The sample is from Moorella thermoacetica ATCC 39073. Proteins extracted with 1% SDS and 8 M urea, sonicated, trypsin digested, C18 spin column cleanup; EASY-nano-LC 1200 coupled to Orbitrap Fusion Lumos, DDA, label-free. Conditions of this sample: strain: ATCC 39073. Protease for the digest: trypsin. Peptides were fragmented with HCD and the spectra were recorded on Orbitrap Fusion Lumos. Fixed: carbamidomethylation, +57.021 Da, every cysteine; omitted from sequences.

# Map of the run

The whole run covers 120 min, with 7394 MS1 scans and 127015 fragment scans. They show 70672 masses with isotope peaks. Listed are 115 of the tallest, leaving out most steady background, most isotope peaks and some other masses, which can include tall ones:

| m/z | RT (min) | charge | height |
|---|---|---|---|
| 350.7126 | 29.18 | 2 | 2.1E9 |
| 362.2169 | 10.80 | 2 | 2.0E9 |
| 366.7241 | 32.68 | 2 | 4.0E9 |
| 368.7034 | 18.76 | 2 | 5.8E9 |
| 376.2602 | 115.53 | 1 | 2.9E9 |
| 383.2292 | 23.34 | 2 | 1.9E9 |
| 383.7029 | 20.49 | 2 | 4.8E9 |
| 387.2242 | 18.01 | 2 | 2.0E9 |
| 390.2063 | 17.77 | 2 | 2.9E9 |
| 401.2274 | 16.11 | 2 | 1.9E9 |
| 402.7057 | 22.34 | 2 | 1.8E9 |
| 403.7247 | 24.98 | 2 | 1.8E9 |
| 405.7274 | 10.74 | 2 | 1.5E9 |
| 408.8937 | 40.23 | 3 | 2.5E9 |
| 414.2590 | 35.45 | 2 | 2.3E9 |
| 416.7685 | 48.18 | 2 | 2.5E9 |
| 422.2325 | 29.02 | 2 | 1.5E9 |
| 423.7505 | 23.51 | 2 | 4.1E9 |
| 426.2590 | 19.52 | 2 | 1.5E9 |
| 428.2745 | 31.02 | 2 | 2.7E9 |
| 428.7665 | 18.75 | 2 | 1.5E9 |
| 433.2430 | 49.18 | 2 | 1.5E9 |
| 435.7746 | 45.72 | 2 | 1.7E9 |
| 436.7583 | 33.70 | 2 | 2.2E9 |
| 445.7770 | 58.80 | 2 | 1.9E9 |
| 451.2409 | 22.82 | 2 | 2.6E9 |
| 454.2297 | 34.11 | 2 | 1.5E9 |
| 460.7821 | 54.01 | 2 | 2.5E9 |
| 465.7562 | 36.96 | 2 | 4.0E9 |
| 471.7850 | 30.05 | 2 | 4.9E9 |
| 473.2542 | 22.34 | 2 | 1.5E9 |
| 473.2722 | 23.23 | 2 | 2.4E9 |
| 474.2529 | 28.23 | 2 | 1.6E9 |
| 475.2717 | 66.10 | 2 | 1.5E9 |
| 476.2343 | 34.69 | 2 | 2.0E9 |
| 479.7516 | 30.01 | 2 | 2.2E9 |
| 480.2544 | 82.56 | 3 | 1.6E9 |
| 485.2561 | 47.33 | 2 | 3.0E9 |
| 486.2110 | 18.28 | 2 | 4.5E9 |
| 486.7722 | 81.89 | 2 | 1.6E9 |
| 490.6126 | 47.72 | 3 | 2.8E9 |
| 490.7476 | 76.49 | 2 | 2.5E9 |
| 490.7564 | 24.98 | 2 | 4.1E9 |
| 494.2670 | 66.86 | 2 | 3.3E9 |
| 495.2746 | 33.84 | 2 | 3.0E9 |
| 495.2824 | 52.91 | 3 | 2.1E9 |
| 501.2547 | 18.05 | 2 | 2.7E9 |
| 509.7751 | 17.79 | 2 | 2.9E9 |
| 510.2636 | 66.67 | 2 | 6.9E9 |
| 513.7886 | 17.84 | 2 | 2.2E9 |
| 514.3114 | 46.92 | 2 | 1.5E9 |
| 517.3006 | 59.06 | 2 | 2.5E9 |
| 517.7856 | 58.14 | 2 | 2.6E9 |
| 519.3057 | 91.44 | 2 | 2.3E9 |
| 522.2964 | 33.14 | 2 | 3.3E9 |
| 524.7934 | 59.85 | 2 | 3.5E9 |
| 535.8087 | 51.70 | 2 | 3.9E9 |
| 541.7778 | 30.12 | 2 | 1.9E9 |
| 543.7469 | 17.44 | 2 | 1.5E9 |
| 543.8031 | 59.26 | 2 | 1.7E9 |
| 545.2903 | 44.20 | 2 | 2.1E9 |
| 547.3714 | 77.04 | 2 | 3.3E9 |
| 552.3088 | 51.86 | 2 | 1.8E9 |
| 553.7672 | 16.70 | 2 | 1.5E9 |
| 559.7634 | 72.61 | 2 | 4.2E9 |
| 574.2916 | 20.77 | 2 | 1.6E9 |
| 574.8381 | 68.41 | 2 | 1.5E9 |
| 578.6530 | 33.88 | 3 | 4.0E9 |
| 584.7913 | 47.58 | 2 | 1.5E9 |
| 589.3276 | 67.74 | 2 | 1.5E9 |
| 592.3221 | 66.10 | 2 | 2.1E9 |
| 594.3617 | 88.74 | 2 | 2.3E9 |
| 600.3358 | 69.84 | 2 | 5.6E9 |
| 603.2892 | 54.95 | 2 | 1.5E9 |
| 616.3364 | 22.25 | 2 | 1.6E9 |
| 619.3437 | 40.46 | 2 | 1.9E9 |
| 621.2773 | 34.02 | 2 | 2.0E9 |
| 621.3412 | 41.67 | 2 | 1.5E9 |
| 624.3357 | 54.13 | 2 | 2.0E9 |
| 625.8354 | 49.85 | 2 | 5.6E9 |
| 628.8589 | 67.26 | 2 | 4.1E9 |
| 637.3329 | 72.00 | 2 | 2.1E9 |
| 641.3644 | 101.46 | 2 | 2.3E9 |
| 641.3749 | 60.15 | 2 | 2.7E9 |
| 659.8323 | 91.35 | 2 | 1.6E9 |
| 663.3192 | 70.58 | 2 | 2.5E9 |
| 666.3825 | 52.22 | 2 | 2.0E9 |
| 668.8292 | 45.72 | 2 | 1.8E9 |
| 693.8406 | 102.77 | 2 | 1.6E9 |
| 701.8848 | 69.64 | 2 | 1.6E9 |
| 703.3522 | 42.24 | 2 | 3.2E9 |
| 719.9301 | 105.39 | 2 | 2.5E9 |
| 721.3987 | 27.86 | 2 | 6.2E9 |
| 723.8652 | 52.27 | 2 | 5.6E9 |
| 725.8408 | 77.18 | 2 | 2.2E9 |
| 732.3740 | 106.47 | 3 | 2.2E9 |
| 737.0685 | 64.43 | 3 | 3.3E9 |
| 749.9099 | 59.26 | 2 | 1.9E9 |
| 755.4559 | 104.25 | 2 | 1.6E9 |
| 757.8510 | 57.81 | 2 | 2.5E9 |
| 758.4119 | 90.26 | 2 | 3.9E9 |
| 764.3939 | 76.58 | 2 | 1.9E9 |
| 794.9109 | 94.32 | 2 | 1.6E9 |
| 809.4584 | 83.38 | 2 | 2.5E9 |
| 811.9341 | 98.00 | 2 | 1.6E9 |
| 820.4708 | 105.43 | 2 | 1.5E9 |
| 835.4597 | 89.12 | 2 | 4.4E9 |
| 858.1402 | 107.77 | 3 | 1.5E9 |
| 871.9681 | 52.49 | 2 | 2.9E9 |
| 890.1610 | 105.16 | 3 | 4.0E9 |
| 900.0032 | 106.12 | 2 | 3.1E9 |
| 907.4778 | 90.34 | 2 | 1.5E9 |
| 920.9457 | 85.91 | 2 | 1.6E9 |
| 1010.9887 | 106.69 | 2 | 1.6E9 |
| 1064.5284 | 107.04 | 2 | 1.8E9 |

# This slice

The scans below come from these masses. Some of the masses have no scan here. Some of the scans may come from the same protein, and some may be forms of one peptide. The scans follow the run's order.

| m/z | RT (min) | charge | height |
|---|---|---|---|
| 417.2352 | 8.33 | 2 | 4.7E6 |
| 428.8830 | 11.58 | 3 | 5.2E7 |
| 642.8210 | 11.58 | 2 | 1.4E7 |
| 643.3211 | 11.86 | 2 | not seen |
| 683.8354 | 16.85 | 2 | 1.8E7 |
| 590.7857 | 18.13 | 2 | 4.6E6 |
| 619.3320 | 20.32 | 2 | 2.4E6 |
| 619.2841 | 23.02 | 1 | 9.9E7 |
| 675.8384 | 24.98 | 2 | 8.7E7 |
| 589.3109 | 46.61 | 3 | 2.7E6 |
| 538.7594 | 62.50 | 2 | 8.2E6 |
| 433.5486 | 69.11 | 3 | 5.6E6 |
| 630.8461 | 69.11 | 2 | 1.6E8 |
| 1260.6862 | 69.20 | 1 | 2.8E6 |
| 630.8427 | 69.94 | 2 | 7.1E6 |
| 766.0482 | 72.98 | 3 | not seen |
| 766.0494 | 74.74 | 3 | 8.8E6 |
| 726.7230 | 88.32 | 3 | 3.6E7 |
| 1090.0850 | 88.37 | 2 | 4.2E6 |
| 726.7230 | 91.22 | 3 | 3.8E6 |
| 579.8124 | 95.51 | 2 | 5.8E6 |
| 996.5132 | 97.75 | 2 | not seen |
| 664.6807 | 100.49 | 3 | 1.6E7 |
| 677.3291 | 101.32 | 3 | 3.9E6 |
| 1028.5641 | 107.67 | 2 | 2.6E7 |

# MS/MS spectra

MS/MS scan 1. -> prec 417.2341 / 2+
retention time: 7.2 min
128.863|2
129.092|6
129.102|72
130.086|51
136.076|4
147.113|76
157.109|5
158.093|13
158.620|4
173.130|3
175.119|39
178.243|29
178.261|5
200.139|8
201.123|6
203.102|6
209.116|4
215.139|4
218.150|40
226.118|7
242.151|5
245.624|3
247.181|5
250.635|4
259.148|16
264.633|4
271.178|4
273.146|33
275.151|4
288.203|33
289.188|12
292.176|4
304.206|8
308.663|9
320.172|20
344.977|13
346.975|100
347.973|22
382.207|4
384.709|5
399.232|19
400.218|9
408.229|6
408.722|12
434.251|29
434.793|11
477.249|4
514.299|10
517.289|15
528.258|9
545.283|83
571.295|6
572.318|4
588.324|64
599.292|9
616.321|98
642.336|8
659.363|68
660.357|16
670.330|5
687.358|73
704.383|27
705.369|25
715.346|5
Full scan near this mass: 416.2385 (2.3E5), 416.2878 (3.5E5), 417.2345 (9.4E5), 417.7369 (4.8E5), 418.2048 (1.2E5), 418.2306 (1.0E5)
ID: RYPQAAK (near certain)
Source protein: Inosine-5'-monophosphate dehydrogenase (guaB, Q2RJG7)
Peak identities:
b5 616.321
b4 545.283
y1 147.113
b6 687.358
y1-18 129.102
a6 659.363
a5 588.324
y1-17 130.086
y2 218.150
b4(2+) 273.146
b2 320.172
y4-18 399.232
a4 517.289
y3 289.188
prec-17(2+) 408.722
y5 514.299
b5-17 599.292
b5(2+) 308.663
b4-17 528.258
y4-17 400.218
y2-18 200.139
internal PQ 226.118
y2-17 201.123
prec-18(2+) 408.229
b6-17 670.330
a2 292.176
b4-17(2+) 264.633
y3-18 271.178
immonium Y 136.076

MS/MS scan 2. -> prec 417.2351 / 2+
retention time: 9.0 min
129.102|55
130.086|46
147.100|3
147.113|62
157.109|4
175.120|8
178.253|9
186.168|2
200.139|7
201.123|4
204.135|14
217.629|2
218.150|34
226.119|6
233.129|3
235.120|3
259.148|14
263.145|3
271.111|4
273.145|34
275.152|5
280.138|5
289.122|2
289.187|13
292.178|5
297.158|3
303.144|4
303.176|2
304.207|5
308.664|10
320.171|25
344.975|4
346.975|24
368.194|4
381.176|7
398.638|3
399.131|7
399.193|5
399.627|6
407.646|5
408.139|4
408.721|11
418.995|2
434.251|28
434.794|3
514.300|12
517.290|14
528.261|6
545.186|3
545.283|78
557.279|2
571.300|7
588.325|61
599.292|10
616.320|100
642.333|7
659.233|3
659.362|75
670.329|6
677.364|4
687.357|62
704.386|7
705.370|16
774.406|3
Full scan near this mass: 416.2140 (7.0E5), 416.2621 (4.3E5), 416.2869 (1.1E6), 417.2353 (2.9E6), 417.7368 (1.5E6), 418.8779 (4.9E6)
The same precursor as scan 1, but 2 min later. The peaks in common include scan 1's b4(2+), b5, b5(2+), b6, y1, y2, y3 and y5.
ID: RYPQAAK (near certain)
Source protein: Inosine-5'-monophosphate dehydrogenase (guaB, Q2RJG7)
Peak identities:
b5 616.320
b4 545.283
a6 659.362
b6 687.357
y1 147.113
a5 588.325
y1-18 129.102
y1-17 130.086
b4(2+) 273.145
y2 218.150
b2 320.171
a4 517.290
y3 289.187
y5 514.300
prec-17(2+) 408.721
b5(2+) 308.664
b5-17 599.292
y2-18 200.139
b6-17 670.329
internal PQ 226.119
b4-17 528.261
a2 292.178
b2-17 303.144
y2-17 201.123
internal PQAA 368.194
y6 677.364
internal PQA 297.158

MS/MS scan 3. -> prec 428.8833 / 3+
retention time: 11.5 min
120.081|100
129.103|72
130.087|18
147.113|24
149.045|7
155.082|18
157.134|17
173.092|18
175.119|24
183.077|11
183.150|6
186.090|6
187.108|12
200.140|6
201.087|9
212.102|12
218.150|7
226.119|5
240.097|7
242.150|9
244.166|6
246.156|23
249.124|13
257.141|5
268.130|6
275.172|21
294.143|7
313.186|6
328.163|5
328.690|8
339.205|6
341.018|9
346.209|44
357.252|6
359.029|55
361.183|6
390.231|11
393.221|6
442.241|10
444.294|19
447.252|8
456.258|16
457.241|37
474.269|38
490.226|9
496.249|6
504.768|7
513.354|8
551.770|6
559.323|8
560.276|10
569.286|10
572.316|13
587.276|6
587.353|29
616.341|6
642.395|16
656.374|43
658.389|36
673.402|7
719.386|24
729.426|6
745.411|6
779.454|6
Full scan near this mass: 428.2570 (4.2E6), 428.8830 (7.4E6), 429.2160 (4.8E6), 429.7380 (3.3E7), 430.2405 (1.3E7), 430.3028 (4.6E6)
ID: FEDNHERPIK (near certain)
Source protein: Inosine-5'-monophosphate dehydrogenase (guaB, Q2RJG7)
Peak identities:
immonium F 120.081
y1-18 129.103
y1 147.113
y1-17 130.087
y5 642.395
a2 249.124
y6(2+) 390.231
y9(2+) 569.286
y9-18(2+) 560.276
y4 513.354
y7(2+) 447.252
y8(2+) 504.768
y8-17(2+) 496.249
y5-17(2+) 313.186
y3 357.252
y6 779.454
Probably mixed in: EAALQAGAK, charge 2, m/z 429.74; its peaks: b2 201.087, y2 218.150, y3 275.172, y4 346.209, y5 474.269, y6 587.353, y7 658.389, y8 729.426

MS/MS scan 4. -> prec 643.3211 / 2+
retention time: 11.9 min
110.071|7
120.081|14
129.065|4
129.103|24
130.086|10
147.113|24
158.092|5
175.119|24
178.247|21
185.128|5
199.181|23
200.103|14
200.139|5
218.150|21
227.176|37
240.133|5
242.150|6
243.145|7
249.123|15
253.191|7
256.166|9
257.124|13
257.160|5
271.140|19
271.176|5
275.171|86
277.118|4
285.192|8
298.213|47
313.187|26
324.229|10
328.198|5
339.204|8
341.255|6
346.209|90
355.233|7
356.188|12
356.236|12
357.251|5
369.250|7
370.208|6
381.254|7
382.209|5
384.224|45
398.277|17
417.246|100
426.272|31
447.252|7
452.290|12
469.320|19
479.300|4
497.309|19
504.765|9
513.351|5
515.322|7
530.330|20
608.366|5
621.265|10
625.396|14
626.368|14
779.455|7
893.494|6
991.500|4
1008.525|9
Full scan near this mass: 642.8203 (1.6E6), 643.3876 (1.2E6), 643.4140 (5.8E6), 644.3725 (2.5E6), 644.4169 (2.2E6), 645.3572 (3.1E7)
ID: FEDNHERPIK picked at isotope +1 (very likely)
Source protein: Inosine-5'-monophosphate dehydrogenase (guaB, Q2RJG7)
Peak identities:
y5-17(2+) 313.187
y1 147.113
y1-18 129.103
a2 249.123
immonium F 120.081
y1-17 130.086
y8(2+) 504.765
y8 1008.525
immonium H 110.071
y6 779.455
y7(2+) 447.252
y7 893.494
y3 357.251
y4 513.351
b2 277.118
y8-17 991.500

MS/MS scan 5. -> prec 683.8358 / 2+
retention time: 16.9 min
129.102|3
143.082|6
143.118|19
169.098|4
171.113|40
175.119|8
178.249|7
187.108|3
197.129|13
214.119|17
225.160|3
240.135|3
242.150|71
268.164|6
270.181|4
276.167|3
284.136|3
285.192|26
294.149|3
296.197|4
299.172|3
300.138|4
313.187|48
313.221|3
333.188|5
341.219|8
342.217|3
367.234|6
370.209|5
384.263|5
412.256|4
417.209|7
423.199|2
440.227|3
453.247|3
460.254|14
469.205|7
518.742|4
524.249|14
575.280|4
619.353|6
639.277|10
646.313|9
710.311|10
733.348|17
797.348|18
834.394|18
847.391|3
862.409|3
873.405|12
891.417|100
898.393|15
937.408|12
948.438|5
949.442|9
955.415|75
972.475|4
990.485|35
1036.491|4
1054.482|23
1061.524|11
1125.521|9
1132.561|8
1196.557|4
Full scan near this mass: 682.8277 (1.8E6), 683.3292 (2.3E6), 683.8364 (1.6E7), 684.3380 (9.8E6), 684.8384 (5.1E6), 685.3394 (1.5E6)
ID: VAAAVGTSADTM(ox)TR (near certain)
Source protein: Inosine-5'-monophosphate dehydrogenase (guaB, Q2RJG7)
Peak identities:
y9-64 891.417
y9 955.415
b3 242.150
b4 313.187
b2 171.113
y10-64 990.485
a4 285.192
y10 1054.482
a2 143.118
y7 797.348
y8-64 834.394
internal AAA 214.119
y7-64 733.348
y8 898.393
y4-64 460.254
y4 524.249
y9-18 937.408
y11-64 1061.524
y6 710.311
y5 639.277
y11 1125.521
y6-64 646.313
y1 175.119
y12-64 1132.561
y9-18(2+) 469.205
internal AA 143.082
a5 384.263
y10-18(2+) 518.742
y12 1196.557
y5-64 575.280
b5 412.256
internal AAVG 299.172
y2 276.167
y3 423.199

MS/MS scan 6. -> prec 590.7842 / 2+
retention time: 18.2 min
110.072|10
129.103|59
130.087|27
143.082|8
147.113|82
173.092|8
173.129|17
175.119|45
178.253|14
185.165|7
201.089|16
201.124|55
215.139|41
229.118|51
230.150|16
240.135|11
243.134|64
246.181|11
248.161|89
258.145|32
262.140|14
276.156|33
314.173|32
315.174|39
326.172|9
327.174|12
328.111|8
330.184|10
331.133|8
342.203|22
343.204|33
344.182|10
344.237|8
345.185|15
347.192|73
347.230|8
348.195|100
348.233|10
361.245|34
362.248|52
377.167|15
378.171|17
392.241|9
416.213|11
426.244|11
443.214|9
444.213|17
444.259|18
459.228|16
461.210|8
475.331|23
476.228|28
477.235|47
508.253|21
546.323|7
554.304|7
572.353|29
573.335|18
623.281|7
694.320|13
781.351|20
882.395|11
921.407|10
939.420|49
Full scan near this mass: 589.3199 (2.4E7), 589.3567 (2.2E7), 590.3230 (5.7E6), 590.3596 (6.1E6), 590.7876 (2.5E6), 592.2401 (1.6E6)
ID: AAVGTSADTMTR (very likely)
Source protein: Inosine-5'-monophosphate dehydrogenase (guaB, Q2RJG7)
Peak identities:
y9 939.420
y1 175.119
y4 508.253
y7 781.351
y6 694.320
y8 882.395
y9-18 921.407
b2 143.082
y9-18(2+) 461.210
y5 623.281

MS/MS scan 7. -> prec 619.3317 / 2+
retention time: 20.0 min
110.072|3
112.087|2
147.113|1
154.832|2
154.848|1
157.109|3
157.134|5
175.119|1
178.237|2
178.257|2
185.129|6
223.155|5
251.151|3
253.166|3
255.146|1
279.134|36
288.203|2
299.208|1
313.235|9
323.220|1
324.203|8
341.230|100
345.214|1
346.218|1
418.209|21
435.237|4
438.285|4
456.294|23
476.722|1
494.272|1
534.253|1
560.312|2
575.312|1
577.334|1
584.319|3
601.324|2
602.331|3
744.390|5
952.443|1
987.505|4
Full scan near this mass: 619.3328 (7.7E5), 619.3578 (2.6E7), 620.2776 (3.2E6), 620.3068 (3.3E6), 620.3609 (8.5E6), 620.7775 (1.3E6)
ID: HISGVPITDNGK (long shot)
Source protein: Inosine-5'-monophosphate dehydrogenase (guaB, Q2RJG7), if the peptide is right
Peak identities:
a2 223.155
y7 744.390
y10 987.505
b2 251.151
immonium H 110.072
y5 534.253
b5 494.272
y1 147.113

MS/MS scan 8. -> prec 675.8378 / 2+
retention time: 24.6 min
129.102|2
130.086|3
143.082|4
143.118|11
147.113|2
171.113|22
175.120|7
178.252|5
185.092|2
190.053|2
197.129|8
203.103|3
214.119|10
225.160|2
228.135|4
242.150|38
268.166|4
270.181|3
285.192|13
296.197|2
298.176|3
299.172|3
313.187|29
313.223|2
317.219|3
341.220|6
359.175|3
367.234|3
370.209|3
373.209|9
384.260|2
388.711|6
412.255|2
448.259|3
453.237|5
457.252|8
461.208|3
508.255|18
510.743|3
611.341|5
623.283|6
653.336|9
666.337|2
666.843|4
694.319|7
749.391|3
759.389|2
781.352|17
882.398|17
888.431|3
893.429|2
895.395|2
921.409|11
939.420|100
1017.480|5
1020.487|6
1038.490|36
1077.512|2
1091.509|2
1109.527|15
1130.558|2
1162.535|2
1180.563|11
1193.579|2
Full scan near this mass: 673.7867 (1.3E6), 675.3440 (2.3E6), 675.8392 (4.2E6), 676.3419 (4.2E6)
Against scan 5, the neutral mass is about 16.00 Da lighter. Recurring here: scan 5's b2, b3, b4, b5 and y1. Moved by the same mass: scan 5's y4 to 508.255, y5 to 623.283, y6 to 694.319, y7 to 781.352, y8 to 882.398.
ID: VAAAVGTSADTMTR (near certain)
Source protein: Inosine-5'-monophosphate dehydrogenase (guaB, Q2RJG7)
Peak identities:
y9 939.420
b3 242.150
y10 1038.490
b4 313.187
b2 171.113
y4 508.255
y7 781.352
y8 882.398
y11 1109.527
a4 285.192
y9-18 921.409
a2 143.118
y12 1180.563
internal AAA 214.119
y1 175.120
y6 694.319
y10-18 1020.487
y5 623.283
internal AVG 228.135
internal AA 143.082
y9-18(2+) 461.208
internal AAVG 299.172
y10-18(2+) 510.743
b5 412.255
a5 384.260
y11-18 1091.509

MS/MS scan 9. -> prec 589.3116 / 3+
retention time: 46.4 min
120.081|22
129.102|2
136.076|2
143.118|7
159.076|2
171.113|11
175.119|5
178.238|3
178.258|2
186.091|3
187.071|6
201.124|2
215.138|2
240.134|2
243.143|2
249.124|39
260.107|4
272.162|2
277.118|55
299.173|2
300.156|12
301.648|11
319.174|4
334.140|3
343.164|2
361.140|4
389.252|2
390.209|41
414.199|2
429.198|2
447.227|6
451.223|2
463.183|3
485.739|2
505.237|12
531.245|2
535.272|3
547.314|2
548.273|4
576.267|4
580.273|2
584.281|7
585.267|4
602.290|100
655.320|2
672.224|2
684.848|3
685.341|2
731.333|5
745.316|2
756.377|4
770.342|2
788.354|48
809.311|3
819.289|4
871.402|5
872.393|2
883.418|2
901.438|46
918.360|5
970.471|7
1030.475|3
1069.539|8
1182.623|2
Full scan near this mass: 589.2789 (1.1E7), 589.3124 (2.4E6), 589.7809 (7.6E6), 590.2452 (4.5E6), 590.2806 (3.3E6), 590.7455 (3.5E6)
ID: VAAGVDAIVVDTAHGQSR (toss-up) / VAAGVDALVVDTAHGQSR (toss-up)
These differ only by I and L, which have the same mass.
Source protein: Inosine-5'-monophosphate dehydrogenase (guaB, Q2RJG7)
Peak identities (top candidate):
y3 390.209
internal DAI 300.156
b2 171.113
y10 1069.539
y9 970.471
a2 143.118
y4 447.227
y8 871.402
y1 175.119
y7 756.377
y10(2+) 535.272
y13(2+) 684.848
internal AGVD 343.164
y9(2+) 485.739
b4 299.173

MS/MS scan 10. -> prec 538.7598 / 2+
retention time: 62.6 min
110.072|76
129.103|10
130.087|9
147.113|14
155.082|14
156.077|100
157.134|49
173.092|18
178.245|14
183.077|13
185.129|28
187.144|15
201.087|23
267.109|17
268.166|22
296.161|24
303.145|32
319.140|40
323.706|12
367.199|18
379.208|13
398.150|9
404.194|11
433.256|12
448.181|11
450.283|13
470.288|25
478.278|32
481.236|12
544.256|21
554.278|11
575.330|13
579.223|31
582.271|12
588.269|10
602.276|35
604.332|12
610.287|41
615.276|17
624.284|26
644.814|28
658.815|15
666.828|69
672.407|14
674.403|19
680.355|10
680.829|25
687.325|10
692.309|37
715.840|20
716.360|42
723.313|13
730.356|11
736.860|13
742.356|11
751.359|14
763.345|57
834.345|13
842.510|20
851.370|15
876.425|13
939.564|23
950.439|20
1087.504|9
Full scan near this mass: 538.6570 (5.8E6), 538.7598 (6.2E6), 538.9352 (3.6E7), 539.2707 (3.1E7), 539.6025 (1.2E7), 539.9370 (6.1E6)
ID: EAIALMEHY (near certain)
Source protein: Inosine-5'-monophosphate dehydrogenase (guaB, Q2RJG7)
Peak identities:
immonium H 110.072
y6 763.345
y2 319.140
y5 692.309
y4 579.223
b3-18 296.161
b2 201.087
a2 173.092
b4-18 367.199
y7 876.425
b2-18 183.077
y3 448.181
internal MEH 398.150

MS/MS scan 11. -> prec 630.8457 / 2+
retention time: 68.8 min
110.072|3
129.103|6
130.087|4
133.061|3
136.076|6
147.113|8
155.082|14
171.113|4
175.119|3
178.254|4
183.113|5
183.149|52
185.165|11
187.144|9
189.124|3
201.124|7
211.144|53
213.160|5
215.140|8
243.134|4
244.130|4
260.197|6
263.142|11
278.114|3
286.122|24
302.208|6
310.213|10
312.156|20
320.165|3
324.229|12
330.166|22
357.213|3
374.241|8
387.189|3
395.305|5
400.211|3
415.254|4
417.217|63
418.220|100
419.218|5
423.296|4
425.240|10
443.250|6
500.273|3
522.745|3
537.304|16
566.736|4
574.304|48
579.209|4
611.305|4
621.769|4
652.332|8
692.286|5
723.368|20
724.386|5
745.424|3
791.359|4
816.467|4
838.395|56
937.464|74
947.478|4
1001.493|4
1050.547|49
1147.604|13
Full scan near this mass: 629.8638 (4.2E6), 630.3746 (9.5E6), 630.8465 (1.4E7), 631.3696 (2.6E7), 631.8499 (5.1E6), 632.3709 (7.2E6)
ID: LPLVDADYNLK (near certain)
Source protein: Inosine-5'-monophosphate dehydrogenase (guaB, Q2RJG7)
Peak identities:
y8 937.464
y7 838.395
b2 211.144
a2 183.149
y9 1050.547
y10(2+) 574.304
y6 723.368
y4 537.304
y10 1147.604
b3 324.229
internal LV-28 185.165
internal PLVD 425.240
internal PLV 310.213
y5 652.332
y3 374.241
y1 147.113
immonium Y 136.076
y2 260.197
y1-18 129.103
b7 724.386
internal LV 213.160
a4 395.305
y1-17 130.087
b9 1001.493
internal PLVDAD 611.305
b4 423.296
internal YN 278.114
y3-17 357.213

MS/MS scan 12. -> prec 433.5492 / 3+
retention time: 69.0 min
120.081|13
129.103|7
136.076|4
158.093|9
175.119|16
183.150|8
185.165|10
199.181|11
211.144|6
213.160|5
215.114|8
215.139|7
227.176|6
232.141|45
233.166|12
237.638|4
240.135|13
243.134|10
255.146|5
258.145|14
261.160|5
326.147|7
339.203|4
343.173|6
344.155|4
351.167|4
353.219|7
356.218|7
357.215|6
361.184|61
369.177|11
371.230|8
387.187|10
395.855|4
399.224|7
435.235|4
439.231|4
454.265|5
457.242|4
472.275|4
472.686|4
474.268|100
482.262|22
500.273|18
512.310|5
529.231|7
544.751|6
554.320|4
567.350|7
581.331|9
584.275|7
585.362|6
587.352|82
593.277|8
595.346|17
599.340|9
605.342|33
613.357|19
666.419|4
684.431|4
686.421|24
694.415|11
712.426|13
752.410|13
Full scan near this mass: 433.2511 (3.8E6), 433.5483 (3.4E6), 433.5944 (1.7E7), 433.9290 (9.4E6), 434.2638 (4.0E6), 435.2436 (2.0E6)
ID: no reliable match

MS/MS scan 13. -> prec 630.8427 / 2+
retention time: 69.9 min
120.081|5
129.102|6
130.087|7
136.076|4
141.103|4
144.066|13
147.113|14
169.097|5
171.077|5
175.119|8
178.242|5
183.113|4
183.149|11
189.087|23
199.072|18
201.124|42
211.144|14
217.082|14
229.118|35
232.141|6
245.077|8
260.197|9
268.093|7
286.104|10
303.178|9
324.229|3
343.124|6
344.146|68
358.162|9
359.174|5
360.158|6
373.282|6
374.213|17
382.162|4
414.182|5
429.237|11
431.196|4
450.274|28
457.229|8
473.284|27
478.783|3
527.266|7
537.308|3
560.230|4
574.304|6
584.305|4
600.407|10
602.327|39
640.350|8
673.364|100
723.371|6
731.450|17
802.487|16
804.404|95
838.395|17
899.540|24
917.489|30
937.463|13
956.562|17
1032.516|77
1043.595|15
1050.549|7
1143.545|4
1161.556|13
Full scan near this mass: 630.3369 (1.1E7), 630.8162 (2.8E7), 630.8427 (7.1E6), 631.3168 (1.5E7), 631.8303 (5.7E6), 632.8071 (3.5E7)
Same precursor as scan 11. Shared peaks include that scan's y1, y2, y4, y6, y7, y8, y9 and y10(2+).
ID: LPLVDADYNLK (very likely) / DTSGPAMNILIK picked at isotope +1 (long shot)
More than one peptide fits the precursor and some of the fragments.
Source protein: Inosine-5'-monophosphate dehydrogenase (guaB, Q2RJG7)
Peak identities (top candidate):
y7 838.395
b2 211.144
y1 147.113
y8 937.463
a2 183.149
y2 260.197
y1-17 130.087
y9 1050.549
y1-18 129.102
y10(2+) 574.304
y6 723.371
immonium Y 136.076
y4 537.308
b3 324.229
Probably mixed in: VEDLMAEVAAGR, charge 2, m/z 630.82; its peaks: y1 175.119, b2 229.118, y2 232.141, y3 303.178, b3 344.146, y4 374.213, b4 457.229, y5 473.284, y6 602.327, y7 673.364, y8 804.404, y9 917.489, y10 1032.516, y11 1161.556

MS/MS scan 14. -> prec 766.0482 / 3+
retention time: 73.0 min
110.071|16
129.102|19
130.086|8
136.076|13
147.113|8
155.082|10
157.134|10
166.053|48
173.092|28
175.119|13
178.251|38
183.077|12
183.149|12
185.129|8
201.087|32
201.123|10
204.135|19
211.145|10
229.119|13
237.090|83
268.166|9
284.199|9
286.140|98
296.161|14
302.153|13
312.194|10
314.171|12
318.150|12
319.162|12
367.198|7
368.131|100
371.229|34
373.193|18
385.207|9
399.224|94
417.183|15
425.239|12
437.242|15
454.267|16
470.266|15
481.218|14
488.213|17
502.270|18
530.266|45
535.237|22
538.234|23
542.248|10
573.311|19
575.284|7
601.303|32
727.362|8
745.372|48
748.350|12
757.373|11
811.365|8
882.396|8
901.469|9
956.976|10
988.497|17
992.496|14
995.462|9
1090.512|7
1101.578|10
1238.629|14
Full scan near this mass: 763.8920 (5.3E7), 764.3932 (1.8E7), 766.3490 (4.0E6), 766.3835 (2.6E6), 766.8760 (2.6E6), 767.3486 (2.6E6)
ID: EAIALMEHYHISGVPITDN(deam)GK (near certain)
Source protein: Inosine-5'-monophosphate dehydrogenase (guaB, Q2RJG7)
Peak identities:
y7 745.372
b2 201.087
a2 173.092
y5 535.237
y2 204.135
y1-18 129.102
y7(2+) 373.193
y10 988.497
immonium H 110.071
b3-18 296.161
y12 1238.629
immonium Y 136.076
b2-18 183.077
y3 319.162
b3 314.171
y11 1101.578
internal PITDN(deam) 542.248
internal PIT 312.194
b4 385.207
y9 901.469
y1 147.113
y7-18 727.362
y1-17 130.086
b4-18 367.198

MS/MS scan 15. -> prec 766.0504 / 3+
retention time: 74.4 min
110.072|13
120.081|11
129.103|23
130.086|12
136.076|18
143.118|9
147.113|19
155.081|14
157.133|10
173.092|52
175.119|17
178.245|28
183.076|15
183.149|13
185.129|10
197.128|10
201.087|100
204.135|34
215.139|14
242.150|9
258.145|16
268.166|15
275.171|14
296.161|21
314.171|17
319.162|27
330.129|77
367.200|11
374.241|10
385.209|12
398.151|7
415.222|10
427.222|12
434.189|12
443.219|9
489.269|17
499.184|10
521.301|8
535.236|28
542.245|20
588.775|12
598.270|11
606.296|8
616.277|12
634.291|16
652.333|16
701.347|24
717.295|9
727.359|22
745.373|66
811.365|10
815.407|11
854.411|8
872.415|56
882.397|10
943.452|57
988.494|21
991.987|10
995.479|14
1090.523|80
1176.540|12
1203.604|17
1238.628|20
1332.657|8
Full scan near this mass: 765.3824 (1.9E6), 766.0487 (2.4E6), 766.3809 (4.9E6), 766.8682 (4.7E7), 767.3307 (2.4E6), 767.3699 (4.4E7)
The same precursor as scan 14. Shared peaks include that scan's b4, y1, y2, y3, y5, y7, y10 and y12.
ID: EAIALMEHYHISGVPITDN(deam)GK (near certain)
Source protein: Inosine-5'-monophosphate dehydrogenase (guaB, Q2RJG7)
Peak identities:
b2 201.087
y7 745.373
a2 173.092
y2 204.135
y5 535.236
y3 319.162
y1-18 129.103
y7-18 727.359
y10 988.494
b3-18 296.161
internal PITDN(deam) 542.245
y12 1238.628
y1 147.113
immonium Y 136.076
b3 314.171
internal ISG 258.145
b2-18 183.076
internal IT 215.139
immonium H 110.072
y4 434.189
internal PITD 427.222
y1-17 130.086
b4 385.209
b4-18 367.200
y18(2+) 991.987
internal VP 197.128
internal AI-28 157.133
internal AI 185.129
internal MEH 398.151

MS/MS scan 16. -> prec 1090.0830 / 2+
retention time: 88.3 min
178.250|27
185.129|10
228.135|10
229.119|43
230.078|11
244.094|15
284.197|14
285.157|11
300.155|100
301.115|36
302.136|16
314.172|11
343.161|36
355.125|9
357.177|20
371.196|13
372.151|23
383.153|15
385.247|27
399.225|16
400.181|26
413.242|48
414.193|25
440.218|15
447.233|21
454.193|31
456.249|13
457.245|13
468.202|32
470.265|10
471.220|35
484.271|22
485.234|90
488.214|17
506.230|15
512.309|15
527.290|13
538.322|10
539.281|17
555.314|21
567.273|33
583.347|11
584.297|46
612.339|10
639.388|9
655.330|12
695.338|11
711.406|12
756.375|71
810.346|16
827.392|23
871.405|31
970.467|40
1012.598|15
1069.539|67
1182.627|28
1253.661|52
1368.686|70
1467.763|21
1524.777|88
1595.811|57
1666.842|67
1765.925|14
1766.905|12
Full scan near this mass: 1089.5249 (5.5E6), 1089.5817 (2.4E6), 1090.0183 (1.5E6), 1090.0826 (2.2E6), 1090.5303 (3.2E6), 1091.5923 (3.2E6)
ID: VEALVAAGVDAIVVDTAHGQSR picked at isotope +1 (toss-up) / VEALVAAGVDALVVDTAHGQSR picked at isotope +1 (toss-up)
These differ only by I and L, which have the same mass.
Source protein: Inosine-5'-monophosphate dehydrogenase (guaB, Q2RJG7)
Peak identities (top candidate):
b3 300.155
y15 1524.777
y7 756.375
y13 1368.686
y10 1069.539
y17 1666.842
y16 1595.811
y12 1253.661
b4 413.242
y5 584.297
b2 229.119
y9 970.467
internal AGVD 343.161
y8 871.405
y11 1182.627
a4 385.247
y14 1467.763
y4 447.233
internal VDAI 399.225
b5 512.309
y18 1765.925
internal ALV 284.197
y6 655.330
b8 711.406
internal EAL 314.172
b6 583.347
internal AGV 228.135
internal AL 185.129

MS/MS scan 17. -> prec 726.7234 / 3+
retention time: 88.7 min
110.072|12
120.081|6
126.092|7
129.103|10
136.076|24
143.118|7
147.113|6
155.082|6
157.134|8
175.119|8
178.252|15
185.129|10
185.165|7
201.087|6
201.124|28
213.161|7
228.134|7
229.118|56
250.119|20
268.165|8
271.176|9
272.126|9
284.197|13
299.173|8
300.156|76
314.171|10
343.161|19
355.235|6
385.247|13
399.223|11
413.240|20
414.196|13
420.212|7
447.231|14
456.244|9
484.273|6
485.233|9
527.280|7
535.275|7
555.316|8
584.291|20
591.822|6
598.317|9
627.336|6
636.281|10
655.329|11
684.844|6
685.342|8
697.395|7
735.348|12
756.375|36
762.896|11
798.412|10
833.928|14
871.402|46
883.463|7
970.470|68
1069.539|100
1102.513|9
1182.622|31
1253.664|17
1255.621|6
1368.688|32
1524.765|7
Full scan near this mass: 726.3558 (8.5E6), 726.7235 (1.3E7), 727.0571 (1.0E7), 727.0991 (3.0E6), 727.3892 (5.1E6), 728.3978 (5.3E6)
ID: VEALVAAGVDAIVVDTAHGQSR (toss-up) / VEALVAAGVDALVVDTAHGQSR (toss-up)
These differ only by I and L, which have the same mass.
Source protein: Inosine-5'-monophosphate dehydrogenase (guaB, Q2RJG7)
Peak identities (top candidate):
y10 1069.539
b3 300.156
y9 970.470
b2 229.118
y8 871.402
y7 756.375
y13 1368.688
y11 1182.622
a2 201.124
y5 584.291
b4 413.240
internal AGVD 343.161
y12 1253.664
y17(2+) 833.928
y4 447.231
a4 385.247
internal ALV 284.197
immonium H 110.072
y15(2+) 762.896
internal VDAI 399.223
y6 655.329
y16(2+) 798.412
internal EAL 314.171
internal AL 185.129
internal GVD 272.126
y13(2+) isotope 685.342
internal VAAG 299.173
internal AL-28 157.134
y1 175.119
internal LV 213.161
y10(2+) 535.275
y18(2+) 883.463
internal LV-28 185.165
y15 1524.765
internal AGV 228.134
y12(2+) 627.336
y13(2+) 684.844
y11(2+) 591.822
internal ALVA 355.235
internal EA 201.087

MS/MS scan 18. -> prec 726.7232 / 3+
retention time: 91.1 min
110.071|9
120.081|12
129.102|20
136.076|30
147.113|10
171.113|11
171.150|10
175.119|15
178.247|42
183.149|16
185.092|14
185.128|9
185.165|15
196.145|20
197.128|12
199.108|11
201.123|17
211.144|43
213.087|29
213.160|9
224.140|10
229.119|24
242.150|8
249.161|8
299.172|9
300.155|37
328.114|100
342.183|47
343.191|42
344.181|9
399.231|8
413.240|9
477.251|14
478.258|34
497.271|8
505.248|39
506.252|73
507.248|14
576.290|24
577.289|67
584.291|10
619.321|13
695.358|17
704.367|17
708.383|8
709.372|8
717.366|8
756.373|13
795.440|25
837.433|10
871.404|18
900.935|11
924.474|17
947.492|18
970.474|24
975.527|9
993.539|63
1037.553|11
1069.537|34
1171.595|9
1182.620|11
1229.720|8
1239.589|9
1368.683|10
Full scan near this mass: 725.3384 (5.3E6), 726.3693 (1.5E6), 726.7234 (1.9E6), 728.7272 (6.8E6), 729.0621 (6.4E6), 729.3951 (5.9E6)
ID: VEALVAAGVDAIVVDTAHGQSR (toss-up) / VEALVAAGVDALVVDTAHGQSR (toss-up)
These differ only by I and L, which have the same mass.
Source protein: Inosine-5'-monophosphate dehydrogenase (guaB, Q2RJG7)
Peak identities (top candidate):
b3 300.155
y10 1069.537
y9 970.474
b2 229.119
y8 871.404
a2 201.123
y1 175.119
y7 756.373
y11 1182.620
y13 1368.683
y5 584.291
immonium H 110.071
b4 413.240
y20(2+) 975.527

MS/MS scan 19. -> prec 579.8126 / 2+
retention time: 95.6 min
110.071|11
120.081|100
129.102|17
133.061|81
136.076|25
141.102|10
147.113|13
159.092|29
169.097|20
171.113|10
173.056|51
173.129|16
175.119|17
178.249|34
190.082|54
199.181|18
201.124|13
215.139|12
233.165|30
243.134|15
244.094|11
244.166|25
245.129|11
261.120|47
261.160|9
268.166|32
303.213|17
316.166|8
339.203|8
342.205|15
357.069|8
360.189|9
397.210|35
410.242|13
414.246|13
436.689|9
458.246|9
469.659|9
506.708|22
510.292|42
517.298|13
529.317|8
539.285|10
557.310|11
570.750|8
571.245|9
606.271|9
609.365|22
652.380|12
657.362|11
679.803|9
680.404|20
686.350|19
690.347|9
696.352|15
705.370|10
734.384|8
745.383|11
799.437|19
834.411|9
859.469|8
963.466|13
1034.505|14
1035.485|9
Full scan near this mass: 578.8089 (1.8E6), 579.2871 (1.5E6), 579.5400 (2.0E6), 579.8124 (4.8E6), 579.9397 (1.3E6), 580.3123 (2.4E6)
ID: AAFPAVELVAGN (near certain)
Source protein: Inosine-5'-monophosphate dehydrogenase (guaB, Q2RJG7)
Peak identities:
immonium F 120.081
y1 133.061
y2 190.082
y2-17 173.056
y3 261.120
internal PAVEL 510.292
internal PAVE 397.210
internal PAV 268.166
internal PAVELV 609.365
b7 686.350
b8 799.437
internal VEL 342.205
y3-17 244.094
b6 557.310
b5 458.246
y4 360.189
a6 529.317
internal AFP 316.166

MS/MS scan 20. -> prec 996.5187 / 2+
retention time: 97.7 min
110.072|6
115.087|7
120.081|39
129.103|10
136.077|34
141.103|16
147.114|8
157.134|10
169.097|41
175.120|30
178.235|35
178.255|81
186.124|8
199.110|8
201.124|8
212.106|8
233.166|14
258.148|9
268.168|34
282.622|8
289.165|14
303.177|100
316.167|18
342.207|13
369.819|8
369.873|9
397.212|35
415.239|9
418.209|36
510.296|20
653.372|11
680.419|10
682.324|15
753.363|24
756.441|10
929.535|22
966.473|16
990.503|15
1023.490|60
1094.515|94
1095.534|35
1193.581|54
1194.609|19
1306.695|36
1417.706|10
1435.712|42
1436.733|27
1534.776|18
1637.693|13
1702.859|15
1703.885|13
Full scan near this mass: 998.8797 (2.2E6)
Against scan 19, this peptide measures about 833.41 Da heavier. Shifted by that mass: that scan's y1 to 966.473 (y9 here), y2 to 1023.490 (y10 here), y3 to 1094.515 (y11 here), y4 to 1193.581 (y12 here).
ID: AAFPAVELVAGNVATYDGAR (near certain)
Source protein: Inosine-5'-monophosphate dehydrogenase (guaB, Q2RJG7)
Peak identities:
y3 303.177
y11 1094.515
y10 1023.490
y12 1193.581
y14 1435.712
internal PA 169.097
immonium F 120.081
y4 418.209
y13 1306.695
internal PAVE 397.212
immonium Y 136.077
internal PAV 268.168
y1 175.120
y7 753.363
internal PAVEL 510.296
internal AFP 316.167
y15 1534.776
internal PA-28 141.103
y9 966.473
y6 682.324
y17 1702.859
internal VEL 342.207
y14-18 1417.706
internal FPAV 415.239
a2 115.087

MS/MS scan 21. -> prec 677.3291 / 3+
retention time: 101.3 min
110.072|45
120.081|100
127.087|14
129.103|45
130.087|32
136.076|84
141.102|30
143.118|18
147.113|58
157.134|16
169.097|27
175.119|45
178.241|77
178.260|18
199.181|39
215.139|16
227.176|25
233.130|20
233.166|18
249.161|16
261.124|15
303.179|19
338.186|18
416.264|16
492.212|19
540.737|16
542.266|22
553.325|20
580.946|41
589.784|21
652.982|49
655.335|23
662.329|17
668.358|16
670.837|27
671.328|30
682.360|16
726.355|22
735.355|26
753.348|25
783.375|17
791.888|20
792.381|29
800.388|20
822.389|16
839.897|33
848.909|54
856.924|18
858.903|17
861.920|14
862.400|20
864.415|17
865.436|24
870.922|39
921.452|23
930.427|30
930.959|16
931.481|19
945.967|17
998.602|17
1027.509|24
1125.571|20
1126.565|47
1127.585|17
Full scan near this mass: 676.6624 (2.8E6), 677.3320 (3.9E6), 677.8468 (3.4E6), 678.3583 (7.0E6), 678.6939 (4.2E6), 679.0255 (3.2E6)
ID: AAFPAVELVAGNVATYDGAR plus a potassium ion in place of a proton (+37.956 Da), site not determined (long shot)
Source protein: Inosine-5'-monophosphate dehydrogenase (guaB, Q2RJG7), if the peptide is right
Peak identities:
immonium F 120.081
immonium Y 136.076
y1 175.119
y17(3+) 580.946
y17(2+) 870.922
prec-18(3+) 671.328
y7 753.348
y17-17(2+) 862.400
y3 303.179
y16(2+) 822.389
y17-18(2+) 861.920

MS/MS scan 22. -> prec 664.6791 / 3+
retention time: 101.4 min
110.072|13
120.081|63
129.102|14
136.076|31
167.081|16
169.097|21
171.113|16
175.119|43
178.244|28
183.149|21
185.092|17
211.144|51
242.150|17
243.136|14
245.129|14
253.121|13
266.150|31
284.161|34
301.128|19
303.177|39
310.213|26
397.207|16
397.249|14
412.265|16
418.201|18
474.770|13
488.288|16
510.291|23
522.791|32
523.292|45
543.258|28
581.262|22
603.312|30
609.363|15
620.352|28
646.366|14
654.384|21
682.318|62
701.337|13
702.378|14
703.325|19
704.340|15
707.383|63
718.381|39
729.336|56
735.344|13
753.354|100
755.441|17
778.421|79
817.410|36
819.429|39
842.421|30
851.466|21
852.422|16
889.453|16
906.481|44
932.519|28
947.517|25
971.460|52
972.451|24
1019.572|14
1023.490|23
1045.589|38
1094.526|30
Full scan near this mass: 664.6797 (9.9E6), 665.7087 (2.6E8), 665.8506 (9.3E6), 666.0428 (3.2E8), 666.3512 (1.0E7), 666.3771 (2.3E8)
Same neutral mass as scan 20, in a different charge state, but 4 min later. The peaks in common include that scan's y1, y3, y4, y6, y7, y10 and y11.
ID: AAFPAVELVAGNVATYDGAR (very likely)
Source protein: Inosine-5'-monophosphate dehydrogenase (guaB, Q2RJG7)
Peak identities:
y7 753.354
immonium F 120.081
y6 682.318
y1 175.119
y3 303.177
immonium Y 136.076
y11 1094.526
y10 1023.490
internal PAVEL 510.291
y4 418.201
y8 852.422
internal PAVE 397.207
internal PAVELV 609.363
y7-18 735.344
Probably mixed in: HYIEWIELQASGQFLR, charge 3, m/z 664.01; its peaks: b2 301.128, b4 543.258, y5 620.352, y6 707.383, b5 729.336, y7 778.421, b6 842.421, y8 906.481, b7 971.460

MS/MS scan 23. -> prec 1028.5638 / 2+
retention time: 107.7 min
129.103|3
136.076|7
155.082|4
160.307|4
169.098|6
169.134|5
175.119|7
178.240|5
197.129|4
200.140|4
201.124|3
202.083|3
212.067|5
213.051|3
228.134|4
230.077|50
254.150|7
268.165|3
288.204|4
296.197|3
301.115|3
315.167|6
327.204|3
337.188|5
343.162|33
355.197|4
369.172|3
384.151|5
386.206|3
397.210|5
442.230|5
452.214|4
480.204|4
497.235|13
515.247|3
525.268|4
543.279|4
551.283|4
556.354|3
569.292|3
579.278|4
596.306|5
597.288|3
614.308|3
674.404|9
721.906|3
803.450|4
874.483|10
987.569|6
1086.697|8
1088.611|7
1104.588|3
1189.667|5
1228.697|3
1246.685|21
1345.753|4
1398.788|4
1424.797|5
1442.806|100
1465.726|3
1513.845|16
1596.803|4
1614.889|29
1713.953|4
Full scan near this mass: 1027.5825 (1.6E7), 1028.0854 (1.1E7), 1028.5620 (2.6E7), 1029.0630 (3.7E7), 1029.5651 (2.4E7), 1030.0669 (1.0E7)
ID: DNLVTAPVGTTLAEAMAILR (near certain)
Source protein: Inosine-5'-monophosphate dehydrogenase (guaB, Q2RJG7)
Peak identities:
y14 1442.806
b2 230.077
b3 343.162
y16 1614.889
y12 1246.685
y15 1513.845
y8 874.483
y6 674.404
y10 1088.611
internal PVG 254.150
y1 175.119
a3 315.167
y9 987.569
internal AP 169.098
y11 1189.667
internal PV-28 169.134
y14-18 1424.797
b4 442.230
b2-18 212.067
b6-18 596.306
b5-18 525.268
y13 1345.753
y2 288.204
internal NL 228.134
internal PVGT 355.197
internal NL-28 200.140
y7 803.450
y17 1713.953
internal PV 197.129
b5 543.279
a2 202.083
internal NLV 327.204
internal VT 201.124
internal APV 268.165
b2-17 213.051
b6-17 597.288
y14(2+) 721.906

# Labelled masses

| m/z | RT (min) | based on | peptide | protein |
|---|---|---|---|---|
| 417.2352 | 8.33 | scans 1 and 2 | RYPQAAK | guaB |
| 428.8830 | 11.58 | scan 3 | FEDNHERPIK | guaB |
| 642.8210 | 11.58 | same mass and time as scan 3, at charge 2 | FEDNHERPIK | guaB |
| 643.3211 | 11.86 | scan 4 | FEDNHERPIK picked at isotope +1 | guaB |
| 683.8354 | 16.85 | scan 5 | VAAAVGTSADTM(ox)TR | guaB |
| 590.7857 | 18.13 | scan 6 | AAVGTSADTMTR | guaB |
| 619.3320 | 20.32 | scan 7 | HISGVPITDNGK (only a guess) | guaB, if the peptide is right |
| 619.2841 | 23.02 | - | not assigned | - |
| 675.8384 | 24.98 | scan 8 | VAAAVGTSADTMTR | guaB |
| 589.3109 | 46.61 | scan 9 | VAAGVDAIVVDTAHGQSR (I or L uncertain) | guaB |
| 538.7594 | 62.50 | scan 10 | EAIALMEHY | guaB |
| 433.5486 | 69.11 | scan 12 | not assigned | - |
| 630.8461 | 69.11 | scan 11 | LPLVDADYNLK | guaB |
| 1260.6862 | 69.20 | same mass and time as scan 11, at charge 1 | LPLVDADYNLK | guaB |
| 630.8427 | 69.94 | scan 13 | LPLVDADYNLK | guaB |
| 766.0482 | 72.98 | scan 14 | EAIALMEHYHISGVPITDN(deam)GK | guaB |
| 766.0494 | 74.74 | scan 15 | EAIALMEHYHISGVPITDN(deam)GK | guaB |
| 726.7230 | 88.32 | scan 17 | VEALVAAGVDAIVVDTAHGQSR (I or L uncertain) | guaB |
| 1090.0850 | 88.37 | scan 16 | VEALVAAGVDAIVVDTAHGQSR picked at isotope +1 (I or L uncertain) | guaB |
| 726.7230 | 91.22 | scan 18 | VEALVAAGVDAIVVDTAHGQSR (I or L uncertain) | guaB |
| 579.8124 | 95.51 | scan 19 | AAFPAVELVAGN | guaB |
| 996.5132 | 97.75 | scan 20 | AAFPAVELVAGNVATYDGAR | guaB |
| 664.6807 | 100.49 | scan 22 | AAFPAVELVAGNVATYDGAR | guaB |
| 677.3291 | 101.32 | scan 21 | AAFPAVELVAGNVATYDGAR + a potassium ion in place of a proton (+37.956 Da) (site open) (only a guess) | guaB, if the peptide is right |
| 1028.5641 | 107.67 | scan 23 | DNLVTAPVGTTLAEAMAILR | guaB |

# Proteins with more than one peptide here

- Scans 1, 2, 3, 4, 5, 6, 8, 9, 10, 11, 13, 14, 15, 16, 17, 18, 19, 20, 22 and 23: 12 peptides of Inosine-5'-monophosphate dehydrogenase (guaB, Q2RJG7). These scans cover residues 110-130, 142-151, 157-176, 183-193, 206-212, 220-255 and 266-285 of its 485 residues. Scans 7 and 21 may belong here too.